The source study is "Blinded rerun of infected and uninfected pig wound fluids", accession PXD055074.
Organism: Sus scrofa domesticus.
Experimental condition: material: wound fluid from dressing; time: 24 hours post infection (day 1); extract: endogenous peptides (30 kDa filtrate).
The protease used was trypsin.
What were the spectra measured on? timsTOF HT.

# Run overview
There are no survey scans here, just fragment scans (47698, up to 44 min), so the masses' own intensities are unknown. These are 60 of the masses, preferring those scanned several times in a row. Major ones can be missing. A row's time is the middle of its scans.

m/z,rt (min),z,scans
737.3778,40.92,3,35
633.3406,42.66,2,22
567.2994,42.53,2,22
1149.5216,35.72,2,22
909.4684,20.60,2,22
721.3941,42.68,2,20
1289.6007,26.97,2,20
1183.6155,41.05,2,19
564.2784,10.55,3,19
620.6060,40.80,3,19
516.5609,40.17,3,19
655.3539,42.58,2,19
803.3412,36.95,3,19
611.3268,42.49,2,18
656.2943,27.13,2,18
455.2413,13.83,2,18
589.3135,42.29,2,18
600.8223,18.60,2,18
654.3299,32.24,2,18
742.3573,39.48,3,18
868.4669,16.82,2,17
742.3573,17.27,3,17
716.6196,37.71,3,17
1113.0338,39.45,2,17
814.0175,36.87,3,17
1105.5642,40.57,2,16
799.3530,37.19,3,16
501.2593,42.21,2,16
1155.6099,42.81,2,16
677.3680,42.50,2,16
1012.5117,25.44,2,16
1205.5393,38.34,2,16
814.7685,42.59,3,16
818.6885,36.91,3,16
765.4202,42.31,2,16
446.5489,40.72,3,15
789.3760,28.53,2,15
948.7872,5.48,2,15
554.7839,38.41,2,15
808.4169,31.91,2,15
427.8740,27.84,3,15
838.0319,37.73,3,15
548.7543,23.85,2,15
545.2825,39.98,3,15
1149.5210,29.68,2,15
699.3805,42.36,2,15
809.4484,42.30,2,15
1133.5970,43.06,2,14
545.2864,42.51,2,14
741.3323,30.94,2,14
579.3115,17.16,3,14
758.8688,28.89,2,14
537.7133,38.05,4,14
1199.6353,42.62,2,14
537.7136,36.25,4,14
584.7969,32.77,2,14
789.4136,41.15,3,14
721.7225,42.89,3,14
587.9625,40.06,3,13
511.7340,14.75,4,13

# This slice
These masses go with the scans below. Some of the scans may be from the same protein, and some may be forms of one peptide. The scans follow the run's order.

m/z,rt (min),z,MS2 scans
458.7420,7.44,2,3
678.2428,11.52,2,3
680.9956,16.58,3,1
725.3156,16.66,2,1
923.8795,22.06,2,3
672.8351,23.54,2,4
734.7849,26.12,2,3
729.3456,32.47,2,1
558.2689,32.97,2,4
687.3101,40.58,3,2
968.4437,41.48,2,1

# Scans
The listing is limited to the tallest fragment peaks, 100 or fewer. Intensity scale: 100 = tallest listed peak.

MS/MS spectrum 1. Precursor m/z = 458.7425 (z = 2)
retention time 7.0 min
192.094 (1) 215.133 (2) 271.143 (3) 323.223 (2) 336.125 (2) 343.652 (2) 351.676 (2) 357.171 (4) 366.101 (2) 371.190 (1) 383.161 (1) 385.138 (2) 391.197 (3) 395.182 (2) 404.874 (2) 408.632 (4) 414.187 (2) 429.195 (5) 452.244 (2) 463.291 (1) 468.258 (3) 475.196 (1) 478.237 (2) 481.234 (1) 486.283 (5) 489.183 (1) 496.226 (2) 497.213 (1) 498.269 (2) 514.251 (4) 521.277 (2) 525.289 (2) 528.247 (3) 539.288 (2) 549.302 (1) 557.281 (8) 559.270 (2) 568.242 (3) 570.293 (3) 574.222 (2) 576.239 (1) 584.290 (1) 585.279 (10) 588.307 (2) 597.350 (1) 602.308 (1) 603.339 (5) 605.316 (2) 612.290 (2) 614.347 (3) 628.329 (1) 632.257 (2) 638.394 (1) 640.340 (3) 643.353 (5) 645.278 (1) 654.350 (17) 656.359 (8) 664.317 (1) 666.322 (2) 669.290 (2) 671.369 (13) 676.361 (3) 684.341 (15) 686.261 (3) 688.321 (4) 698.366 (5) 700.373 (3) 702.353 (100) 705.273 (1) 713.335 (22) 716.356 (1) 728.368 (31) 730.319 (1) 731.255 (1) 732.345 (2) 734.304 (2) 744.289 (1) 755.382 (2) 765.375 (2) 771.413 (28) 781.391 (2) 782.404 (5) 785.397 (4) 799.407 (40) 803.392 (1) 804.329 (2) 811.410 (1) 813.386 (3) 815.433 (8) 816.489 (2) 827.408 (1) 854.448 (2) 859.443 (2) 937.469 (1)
Peptide: TINREGGAV, 98%
Protein: Fibrinogen alpha chain (A0A8D1JIP8)
Fragment matches:
351.68  y7++
391.20  b8-H2O++
468.26  b4-NH3
570.29  y6-H2O
588.31  y6
684.34  y7-H2O
700.37  a7
702.35  y7
728.37  b7
771.41  a8
781.39  b8-H2O
799.41  b8
815.43  y8

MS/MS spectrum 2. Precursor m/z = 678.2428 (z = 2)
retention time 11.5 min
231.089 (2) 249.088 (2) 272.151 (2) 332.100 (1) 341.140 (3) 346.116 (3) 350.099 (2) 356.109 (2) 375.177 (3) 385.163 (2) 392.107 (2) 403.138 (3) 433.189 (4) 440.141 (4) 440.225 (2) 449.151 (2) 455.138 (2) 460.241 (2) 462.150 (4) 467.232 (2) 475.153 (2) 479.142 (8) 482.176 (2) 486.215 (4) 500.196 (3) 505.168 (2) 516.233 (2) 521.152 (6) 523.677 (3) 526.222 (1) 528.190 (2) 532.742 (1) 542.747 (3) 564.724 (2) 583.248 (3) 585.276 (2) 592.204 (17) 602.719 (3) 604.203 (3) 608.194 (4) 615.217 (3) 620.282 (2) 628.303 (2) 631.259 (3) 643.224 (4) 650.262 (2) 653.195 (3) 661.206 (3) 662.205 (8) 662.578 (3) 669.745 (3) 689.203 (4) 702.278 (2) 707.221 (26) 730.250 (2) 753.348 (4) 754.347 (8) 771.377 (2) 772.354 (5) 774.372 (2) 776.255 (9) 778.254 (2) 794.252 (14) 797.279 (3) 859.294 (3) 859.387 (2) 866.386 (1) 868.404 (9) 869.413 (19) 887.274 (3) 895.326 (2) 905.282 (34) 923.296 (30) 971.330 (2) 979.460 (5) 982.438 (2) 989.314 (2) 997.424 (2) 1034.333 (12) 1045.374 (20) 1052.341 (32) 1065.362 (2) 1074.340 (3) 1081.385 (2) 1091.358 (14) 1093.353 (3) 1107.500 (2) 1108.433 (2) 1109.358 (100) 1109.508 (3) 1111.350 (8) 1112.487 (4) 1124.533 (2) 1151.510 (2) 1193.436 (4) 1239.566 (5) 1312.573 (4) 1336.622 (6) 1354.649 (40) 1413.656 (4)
Peptide: M(+15.99)EDEADSEEGLD, 99%
Protein: Fibrinogen alpha chain (A0A8D1JIP8)
Fragment matches:
249.09  a2
392.11  b3
433.19  y4
521.15  b4
528.19  b5-CH4SO
631.26  y6-H2O
643.22  b6-CH4SO
689.20  b6-H2O
707.22  b6
730.25  b7-CH4SO
776.26  b7-H2O
794.25  b7
859.29  b8-CH4SO
905.28  b8-H2O
923.30  b8
1034.33  b9-H2O
1052.34  b9
1091.36  b10-H2O
1109.36  b10

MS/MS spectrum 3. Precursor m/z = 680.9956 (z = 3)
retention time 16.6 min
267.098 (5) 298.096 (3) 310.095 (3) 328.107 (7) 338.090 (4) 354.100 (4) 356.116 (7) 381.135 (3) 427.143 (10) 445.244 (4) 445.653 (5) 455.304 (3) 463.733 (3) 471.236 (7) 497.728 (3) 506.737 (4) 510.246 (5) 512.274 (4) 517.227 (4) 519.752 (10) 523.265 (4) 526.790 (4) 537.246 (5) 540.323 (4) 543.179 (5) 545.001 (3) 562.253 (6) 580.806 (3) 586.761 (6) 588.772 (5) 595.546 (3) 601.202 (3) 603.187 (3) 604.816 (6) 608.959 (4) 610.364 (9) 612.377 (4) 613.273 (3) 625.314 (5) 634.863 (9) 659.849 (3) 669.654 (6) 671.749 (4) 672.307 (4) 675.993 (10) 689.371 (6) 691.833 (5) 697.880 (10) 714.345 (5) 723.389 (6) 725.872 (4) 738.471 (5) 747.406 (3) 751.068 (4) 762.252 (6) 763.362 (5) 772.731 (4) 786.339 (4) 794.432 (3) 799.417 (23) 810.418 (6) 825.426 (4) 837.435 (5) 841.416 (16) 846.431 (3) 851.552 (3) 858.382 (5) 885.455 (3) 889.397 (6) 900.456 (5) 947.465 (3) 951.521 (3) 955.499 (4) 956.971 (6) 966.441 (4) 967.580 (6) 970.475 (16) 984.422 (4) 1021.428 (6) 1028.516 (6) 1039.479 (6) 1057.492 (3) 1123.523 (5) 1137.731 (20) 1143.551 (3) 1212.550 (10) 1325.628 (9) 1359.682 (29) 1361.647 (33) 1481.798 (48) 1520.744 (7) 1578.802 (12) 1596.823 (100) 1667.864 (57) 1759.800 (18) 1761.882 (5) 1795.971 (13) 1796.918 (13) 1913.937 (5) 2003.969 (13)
Peptide: EDEADSEEGLDLKGGHVIK, 98%
Protein: Fibrinogen alpha chain (A0A8D1JIP8)
Fragment matches:
427.14  b4-H2O
540.32  y10++
610.36  y6
689.37  y13-NH3++
697.88  y13++
738.47  y7
825.43  y16-H2O++
851.55  y8
947.47  y18-H2O++
1481.80  y14
1578.80  y15-H2O
1596.82  y15
1667.86  y16
1796.92  y17

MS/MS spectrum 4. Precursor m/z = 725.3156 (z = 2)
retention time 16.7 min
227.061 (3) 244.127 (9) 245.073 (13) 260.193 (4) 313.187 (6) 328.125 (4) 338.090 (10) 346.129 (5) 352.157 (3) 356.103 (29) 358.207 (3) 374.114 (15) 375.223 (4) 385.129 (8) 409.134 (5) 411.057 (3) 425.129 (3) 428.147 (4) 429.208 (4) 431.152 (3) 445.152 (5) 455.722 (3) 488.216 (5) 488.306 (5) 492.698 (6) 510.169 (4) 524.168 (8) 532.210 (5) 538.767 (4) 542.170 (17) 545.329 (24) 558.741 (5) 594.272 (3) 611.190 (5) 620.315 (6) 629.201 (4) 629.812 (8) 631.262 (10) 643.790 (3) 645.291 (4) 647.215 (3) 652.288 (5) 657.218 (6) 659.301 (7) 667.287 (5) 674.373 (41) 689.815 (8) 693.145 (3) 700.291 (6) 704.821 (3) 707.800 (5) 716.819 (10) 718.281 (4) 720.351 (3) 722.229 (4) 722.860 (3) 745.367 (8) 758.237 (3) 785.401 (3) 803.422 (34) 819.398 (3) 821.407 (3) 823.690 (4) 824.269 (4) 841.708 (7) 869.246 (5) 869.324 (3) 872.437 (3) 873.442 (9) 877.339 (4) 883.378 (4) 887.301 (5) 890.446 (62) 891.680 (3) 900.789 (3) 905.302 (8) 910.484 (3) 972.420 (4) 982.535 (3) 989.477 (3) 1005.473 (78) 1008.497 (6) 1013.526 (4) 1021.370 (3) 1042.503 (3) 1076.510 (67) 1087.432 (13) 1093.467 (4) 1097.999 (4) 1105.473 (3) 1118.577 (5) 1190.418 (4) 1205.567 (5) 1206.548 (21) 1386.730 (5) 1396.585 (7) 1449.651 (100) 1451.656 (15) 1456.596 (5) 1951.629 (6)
Compared with scan 3, the neutral mass is about 591.35 Da lighter. Moved by the same mass: that scan's y14 to 890.45 (y8 here), y15 to 1005.47 (y9 here), y16 to 1076.51 (y10 here), y17 to 1205.57 (y11 here).
Peptide: EDEADSEEGLDLK, 99%
Protein: Fibrinogen alpha chain (A0A8D1JIP8)
Fragment matches:
245.07  b2
260.19  y2
346.13  a3
356.10  b3-H2O
374.11  b3
375.22  y3
445.15  b4
488.31  y4
538.77  y10++
542.17  b5-H2O
545.33  y5
594.27  y11-H2O++
629.20  b6-H2O
647.22  b6
652.29  y12-NH3++
674.37  y6
758.24  b7-H2O
785.40  y7-H2O
803.42  y7
872.44  y8-H2O
887.30  b8-H2O
890.45  y8
905.30  b8
1005.47  y9
1076.51  y10
1190.42  b11
1205.57  y11

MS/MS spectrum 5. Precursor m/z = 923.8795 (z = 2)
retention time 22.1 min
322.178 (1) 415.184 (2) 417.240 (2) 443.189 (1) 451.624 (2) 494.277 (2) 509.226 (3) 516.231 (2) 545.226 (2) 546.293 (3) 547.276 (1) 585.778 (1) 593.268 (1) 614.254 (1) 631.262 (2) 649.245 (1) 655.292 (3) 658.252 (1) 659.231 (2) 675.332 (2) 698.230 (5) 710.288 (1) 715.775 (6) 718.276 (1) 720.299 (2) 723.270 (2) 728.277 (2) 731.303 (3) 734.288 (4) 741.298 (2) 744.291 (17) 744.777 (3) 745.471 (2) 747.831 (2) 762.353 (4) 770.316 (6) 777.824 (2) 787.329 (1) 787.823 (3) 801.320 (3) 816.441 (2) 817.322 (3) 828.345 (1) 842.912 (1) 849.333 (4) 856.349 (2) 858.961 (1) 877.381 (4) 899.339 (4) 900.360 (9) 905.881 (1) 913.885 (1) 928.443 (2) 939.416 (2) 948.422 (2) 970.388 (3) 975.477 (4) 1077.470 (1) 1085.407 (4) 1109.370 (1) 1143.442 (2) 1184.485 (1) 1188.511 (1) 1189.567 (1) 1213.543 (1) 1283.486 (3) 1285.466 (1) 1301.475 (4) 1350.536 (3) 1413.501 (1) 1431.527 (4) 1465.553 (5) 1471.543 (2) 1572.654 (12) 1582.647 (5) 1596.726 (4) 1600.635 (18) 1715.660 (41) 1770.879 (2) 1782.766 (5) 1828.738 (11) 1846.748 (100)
Peptide: SYKM(+15.99)EDEADSEEGLDL, 99%
Protein: Fibrinogen alpha chain (A0A8D1JIP8)
Fragment matches:
415.18  int EGLD
417.24  y4
655.29  b5
675.33  y6
715.78  b12++
744.29  b13++
762.35  y7
770.32  b6
849.33  b15-H2O++
877.38  y8
899.34  b7
948.42  y9
970.39  b8
1077.47  y10
1085.41  b9
1283.49  b11-H2O
1301.48  b11
1413.50  b12-NH3
1572.65  a14
1582.65  b14-H2O
1600.64  b14
1715.66  b15

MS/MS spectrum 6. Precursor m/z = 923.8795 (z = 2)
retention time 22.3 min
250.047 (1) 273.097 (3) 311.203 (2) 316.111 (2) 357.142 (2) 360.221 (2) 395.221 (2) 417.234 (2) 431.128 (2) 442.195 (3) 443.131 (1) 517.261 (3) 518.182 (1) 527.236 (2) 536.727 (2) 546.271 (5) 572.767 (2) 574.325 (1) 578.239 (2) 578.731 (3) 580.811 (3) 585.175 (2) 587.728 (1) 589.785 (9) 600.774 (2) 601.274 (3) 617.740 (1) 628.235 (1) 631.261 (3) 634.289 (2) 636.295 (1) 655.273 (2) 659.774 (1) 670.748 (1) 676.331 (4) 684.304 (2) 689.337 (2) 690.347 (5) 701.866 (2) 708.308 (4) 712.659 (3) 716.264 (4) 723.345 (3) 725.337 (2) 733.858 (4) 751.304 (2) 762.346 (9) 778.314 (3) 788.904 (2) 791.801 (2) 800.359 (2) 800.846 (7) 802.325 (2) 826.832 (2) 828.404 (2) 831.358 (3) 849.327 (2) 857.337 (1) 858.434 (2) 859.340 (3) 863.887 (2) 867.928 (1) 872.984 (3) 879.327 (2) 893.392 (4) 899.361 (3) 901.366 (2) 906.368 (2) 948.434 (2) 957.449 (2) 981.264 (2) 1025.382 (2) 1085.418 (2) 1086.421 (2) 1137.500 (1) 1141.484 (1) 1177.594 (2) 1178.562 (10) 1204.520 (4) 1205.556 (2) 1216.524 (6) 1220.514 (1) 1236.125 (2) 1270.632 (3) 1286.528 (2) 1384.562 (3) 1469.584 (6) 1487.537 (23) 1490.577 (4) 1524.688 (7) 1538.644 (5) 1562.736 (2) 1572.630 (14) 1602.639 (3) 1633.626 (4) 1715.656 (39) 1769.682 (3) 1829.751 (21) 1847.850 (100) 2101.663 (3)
The same precursor as scan 5 and at about the same time. Shared peaks include scan 5's b9, b15, y4, y7 and y9.
Peptide: SYKM(+15.99)EDEADSEEGLDL, 50%
Protein: Fibrinogen alpha chain (A0A8D1JIP8), if the peptide is right
Fragment matches:
316.11  int DEA
417.23  y4
546.27  y5
655.27  b5
762.35  y7
791.80  b14-H2O++
849.33  b15-H2O++
899.36  b7
948.43  y9
1085.42  b9
1086.42  b9 iso1
1487.54  b13
1715.66  b15

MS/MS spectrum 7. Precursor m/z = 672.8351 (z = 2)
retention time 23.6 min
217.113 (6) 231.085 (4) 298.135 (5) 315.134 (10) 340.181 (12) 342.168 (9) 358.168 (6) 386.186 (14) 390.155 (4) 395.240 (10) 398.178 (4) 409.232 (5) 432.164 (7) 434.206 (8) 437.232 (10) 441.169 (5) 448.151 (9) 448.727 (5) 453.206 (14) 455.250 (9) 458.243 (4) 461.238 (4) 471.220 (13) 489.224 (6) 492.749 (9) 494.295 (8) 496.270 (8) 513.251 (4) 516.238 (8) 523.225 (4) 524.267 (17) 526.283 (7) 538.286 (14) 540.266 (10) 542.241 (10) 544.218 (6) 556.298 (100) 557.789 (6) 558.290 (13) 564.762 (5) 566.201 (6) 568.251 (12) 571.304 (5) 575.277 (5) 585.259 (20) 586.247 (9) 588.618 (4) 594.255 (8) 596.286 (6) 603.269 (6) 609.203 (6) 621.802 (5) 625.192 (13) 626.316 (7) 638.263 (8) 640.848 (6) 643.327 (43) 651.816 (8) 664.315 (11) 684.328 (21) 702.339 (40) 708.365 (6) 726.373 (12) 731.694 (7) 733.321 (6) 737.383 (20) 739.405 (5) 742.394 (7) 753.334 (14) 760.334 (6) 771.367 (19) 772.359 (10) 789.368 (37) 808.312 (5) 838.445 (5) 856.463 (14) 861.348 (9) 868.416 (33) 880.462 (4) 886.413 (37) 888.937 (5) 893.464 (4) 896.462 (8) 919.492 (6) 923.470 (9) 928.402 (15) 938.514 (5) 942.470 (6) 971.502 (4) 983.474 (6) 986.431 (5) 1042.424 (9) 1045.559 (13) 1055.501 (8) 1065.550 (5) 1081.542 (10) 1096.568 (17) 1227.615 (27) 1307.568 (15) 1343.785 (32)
Peptide: SGGSTVNVSPPLET, 99%
Protein: Prothrombin (F2, Q19AZ8)
Fragment matches:
390.16  b5
471.22  b6-H2O
489.22  b6
538.29  y5-H2O
556.30  y5
575.28  a7
585.26  b7-H2O
586.25  b7-NH3
603.27  b7
643.33  y6
664.32  prec-NH3++
684.33  b8-H2O
702.34  b8
742.39  y7
771.37  b9-H2O
789.37  b9
868.42  b10-H2O
886.41  b10
983.47  b11
1096.57  b12

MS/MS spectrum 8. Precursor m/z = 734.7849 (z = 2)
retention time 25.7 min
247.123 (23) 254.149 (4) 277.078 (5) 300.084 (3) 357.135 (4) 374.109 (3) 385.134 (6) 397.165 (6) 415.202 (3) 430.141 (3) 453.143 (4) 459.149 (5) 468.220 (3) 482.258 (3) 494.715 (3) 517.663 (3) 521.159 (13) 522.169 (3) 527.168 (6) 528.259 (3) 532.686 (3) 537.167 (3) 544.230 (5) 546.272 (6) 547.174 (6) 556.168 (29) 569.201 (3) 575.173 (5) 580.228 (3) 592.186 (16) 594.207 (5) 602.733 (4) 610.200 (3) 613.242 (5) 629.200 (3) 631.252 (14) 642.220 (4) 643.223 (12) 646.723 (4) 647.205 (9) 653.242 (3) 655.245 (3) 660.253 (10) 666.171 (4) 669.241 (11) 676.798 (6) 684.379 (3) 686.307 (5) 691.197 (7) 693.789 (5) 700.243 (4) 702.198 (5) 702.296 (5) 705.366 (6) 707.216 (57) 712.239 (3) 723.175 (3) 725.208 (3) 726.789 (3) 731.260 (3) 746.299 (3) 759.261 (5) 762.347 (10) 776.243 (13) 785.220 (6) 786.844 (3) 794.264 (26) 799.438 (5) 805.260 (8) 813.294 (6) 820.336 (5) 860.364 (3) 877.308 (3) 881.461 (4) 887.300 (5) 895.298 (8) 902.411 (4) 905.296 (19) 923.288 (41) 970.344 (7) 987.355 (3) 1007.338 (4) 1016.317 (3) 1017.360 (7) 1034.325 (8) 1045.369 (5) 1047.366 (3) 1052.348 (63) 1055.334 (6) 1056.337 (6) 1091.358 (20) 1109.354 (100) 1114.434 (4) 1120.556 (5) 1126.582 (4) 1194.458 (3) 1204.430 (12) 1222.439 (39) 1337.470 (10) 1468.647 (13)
Against scan 2, this peptide measures about 113.08 Da heavier. The peaks in common include scan 2's b4, b6, b7, b8, b9 and b10. Moved by the same mass: that scan's y4 to 546.27 (y5 here).
Peptide: M(+15.99)EDEADSEEGLDL, 99%
Protein: Fibrinogen alpha chain (A0A8D1JIP8)
Fragment matches:
374.11  b3-H2O
521.16  b4
528.26  y5-H2O
546.27  y5
592.19  b5
643.22  b6-CH4SO
707.22  b6
762.35  y7
776.24  b7-H2O
794.26  b7
895.30  a8
905.30  b8-H2O
923.29  b8
1034.33  b9-H2O
1052.35  b9
1091.36  b10-H2O
1109.35  b10
1204.43  b11-H2O
1222.44  b11
1337.47  b12

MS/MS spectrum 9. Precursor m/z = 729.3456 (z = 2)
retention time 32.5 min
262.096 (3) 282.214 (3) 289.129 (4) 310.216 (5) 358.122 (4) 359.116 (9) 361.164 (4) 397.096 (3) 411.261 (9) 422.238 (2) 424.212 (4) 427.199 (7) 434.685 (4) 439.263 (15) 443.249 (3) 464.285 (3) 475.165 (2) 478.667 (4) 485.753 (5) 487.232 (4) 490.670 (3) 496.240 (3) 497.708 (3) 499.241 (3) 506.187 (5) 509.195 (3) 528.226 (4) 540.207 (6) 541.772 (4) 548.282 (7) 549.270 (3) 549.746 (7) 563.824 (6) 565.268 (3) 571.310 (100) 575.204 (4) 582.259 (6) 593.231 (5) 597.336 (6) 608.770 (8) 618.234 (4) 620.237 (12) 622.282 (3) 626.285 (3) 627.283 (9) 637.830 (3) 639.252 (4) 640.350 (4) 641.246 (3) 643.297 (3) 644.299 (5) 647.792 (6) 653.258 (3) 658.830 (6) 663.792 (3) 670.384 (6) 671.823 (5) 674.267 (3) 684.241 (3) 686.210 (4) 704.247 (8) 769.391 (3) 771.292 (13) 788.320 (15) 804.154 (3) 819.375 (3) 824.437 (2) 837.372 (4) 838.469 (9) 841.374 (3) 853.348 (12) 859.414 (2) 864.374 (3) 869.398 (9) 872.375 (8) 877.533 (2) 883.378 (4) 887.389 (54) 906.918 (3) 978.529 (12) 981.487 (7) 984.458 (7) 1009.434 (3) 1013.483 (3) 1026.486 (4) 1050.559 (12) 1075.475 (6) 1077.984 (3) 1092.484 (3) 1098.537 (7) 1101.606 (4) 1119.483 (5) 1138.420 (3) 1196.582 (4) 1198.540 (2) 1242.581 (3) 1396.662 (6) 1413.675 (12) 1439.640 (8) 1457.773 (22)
Peptide: DQDFNPAVPLVEN, 99%
Protein: Prothrombin (F2, Q19AZ8)
Fragment matches:
359.12  b3
506.19  b4
571.31  y5
620.24  b5
670.38  y6
771.29  b7-NH3
788.32  b7
838.47  y8
887.39  b8
984.46  b9
1196.58  b11

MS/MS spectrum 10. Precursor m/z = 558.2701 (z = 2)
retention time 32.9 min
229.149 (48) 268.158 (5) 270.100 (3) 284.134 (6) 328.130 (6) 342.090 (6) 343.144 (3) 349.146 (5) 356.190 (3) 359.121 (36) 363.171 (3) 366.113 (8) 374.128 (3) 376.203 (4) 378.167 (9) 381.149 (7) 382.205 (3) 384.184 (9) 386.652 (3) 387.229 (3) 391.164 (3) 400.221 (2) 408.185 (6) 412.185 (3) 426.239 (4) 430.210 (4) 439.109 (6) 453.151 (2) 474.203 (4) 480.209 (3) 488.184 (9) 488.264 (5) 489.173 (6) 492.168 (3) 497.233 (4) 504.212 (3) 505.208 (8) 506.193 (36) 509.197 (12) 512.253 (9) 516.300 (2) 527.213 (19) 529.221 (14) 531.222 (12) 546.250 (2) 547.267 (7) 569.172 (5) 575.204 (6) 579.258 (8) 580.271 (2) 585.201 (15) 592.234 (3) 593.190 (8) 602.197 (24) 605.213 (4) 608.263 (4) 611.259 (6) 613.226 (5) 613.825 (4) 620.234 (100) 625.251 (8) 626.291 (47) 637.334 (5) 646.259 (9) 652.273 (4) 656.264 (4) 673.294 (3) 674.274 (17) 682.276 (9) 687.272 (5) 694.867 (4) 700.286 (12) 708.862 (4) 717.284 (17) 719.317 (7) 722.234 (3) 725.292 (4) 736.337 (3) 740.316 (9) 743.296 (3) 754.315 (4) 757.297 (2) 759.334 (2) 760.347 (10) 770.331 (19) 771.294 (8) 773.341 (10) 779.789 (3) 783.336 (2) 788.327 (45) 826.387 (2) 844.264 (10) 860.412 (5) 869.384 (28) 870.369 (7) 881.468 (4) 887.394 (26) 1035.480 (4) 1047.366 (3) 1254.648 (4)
Relative to scan 9, this peptide measures about 342.15 Da lighter. Recurring here: that scan's b3, b4, b5, b7 and b8.
Peptide: DQDFNPAVPL, 95%
Protein: Prothrombin (F2, Q19AZ8)
Fragment matches:
342.09  b3-NH3
359.12  b3
391.16  int QDF
430.21  int FNPA
474.20  int DFNP
488.18  b4-H2O
505.21  int QDFN
506.19  b4
620.23  b5
717.28  b6
771.29  b7-NH3
788.33  b7
869.38  b8-H2O
870.37  b8-NH3
887.39  b8

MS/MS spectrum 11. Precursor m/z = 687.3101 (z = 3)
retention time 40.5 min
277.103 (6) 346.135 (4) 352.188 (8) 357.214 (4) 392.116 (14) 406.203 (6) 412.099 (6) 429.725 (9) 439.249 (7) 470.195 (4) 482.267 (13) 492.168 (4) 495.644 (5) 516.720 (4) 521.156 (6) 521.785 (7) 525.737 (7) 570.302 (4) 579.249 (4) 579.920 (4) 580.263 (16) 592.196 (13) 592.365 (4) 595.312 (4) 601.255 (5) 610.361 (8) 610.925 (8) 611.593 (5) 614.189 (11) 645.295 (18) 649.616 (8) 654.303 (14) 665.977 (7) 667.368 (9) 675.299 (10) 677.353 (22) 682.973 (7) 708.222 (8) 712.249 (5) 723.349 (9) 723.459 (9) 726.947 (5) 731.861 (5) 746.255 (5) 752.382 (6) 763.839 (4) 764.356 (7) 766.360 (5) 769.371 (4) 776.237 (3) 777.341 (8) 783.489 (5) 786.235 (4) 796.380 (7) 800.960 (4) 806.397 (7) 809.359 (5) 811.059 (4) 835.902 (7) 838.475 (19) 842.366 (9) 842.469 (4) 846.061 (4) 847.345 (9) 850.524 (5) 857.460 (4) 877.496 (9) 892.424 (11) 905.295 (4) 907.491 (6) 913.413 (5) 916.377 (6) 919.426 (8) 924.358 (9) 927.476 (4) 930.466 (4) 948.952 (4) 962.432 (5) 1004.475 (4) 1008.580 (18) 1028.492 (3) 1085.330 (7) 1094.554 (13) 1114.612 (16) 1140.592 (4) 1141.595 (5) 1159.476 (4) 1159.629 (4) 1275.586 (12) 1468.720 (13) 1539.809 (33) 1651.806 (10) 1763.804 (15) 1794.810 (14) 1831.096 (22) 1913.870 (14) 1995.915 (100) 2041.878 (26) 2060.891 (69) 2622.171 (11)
Peptide: M(+15.99)EDEADSEEGLDLKGGHVI, 99%
Protein: Fibrinogen alpha chain (A0A8D1JIP8)
Fragment matches:
392.12  b3
482.27  y5
521.16  b4
592.20  b5
610.36  y6
665.98  prec-CH4SO+++
677.35  y13++
723.46  y7
776.24  b7-H2O
838.48  y8
892.42  y17++
905.30  b8-H2O
1008.58  y10
1468.72  y14
1651.81  y16-NH3

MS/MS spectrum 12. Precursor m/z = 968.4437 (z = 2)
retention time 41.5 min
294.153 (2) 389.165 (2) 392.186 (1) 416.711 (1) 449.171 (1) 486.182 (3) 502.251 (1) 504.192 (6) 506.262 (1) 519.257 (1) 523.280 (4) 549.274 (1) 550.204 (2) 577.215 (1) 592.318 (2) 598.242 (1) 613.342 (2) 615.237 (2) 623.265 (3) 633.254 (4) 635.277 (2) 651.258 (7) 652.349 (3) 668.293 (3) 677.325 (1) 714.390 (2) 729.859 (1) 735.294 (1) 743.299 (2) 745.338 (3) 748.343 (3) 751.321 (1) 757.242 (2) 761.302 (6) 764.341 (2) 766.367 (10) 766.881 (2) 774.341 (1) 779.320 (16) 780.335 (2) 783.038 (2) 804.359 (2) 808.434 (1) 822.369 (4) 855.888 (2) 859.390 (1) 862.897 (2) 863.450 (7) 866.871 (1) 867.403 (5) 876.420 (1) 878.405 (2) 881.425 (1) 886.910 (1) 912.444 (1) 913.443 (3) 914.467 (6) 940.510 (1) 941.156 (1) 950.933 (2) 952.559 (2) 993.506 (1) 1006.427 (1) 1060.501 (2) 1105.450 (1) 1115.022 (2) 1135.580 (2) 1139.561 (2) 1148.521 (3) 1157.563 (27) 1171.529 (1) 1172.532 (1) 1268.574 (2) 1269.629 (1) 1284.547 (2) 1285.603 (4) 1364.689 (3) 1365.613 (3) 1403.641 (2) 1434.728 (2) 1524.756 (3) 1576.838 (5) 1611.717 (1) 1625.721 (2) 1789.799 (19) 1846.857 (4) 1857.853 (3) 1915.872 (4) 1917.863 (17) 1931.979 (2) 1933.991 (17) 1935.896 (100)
Peptide: TTADDFQPFFNEKTFGA, 99%
Protein: Prothrombin (F2, Q19AZ8)
Fragment matches:
389.17  b4
486.18  b5-H2O
504.19  b5
506.26  y5-NH3
519.26  int FNEK
523.28  y5
623.27  a6
633.25  b6-H2O
635.28  int PFFNE
651.26  b6
751.32  a7
761.30  b7-H2O
766.37  y7
779.32  b7
867.40  y15++
886.91  b15-NH3++
913.44  y8
1006.43  b9-NH3
1060.50  y9
1139.56  y10-H2O
1157.56  y10
1268.57  y11-NH3
1284.55  b11
1285.60  y11
1625.72  b14-NH3
1789.80  b15
1846.86  b16

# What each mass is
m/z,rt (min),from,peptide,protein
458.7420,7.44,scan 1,TINREGGAV,Fibrinogen alpha chain (A0A8D1JIP8)
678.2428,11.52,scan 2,M(+15.99)EDEADSEEGLD,Fibrinogen alpha chain (A0A8D1JIP8)
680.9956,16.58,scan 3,EDEADSEEGLDLKGGHVIK,Fibrinogen alpha chain (A0A8D1JIP8)
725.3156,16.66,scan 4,EDEADSEEGLDLK,Fibrinogen alpha chain (A0A8D1JIP8)
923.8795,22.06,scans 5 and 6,SYKM(+15.99)EDEADSEEGLDL,Fibrinogen alpha chain (A0A8D1JIP8)
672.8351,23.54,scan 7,SGGSTVNVSPPLET,F2
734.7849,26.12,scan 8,M(+15.99)EDEADSEEGLDL,Fibrinogen alpha chain (A0A8D1JIP8)
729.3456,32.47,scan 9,DQDFNPAVPLVEN,F2
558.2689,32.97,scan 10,DQDFNPAVPL,F2
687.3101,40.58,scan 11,M(+15.99)EDEADSEEGLDLKGGHVI,Fibrinogen alpha chain (A0A8D1JIP8)
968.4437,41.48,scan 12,TTADDFQPFFNEKTFGA,F2

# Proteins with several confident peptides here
- Scans 1, 2, 3, 4, 5, 8 and 11: 7 peptides of Fibrinogen alpha chain (A0A8D1JIP8). These scans cover residues 643-651 and 655-677 of its 923 residues. Scan 6 may belong here too.
- Scans 7, 9, 10 and 12: 4 peptides of Prothrombin (F2, Q19AZ8). These scans cover residues 200-213, 249-261 and 316-332 of its 623 residues.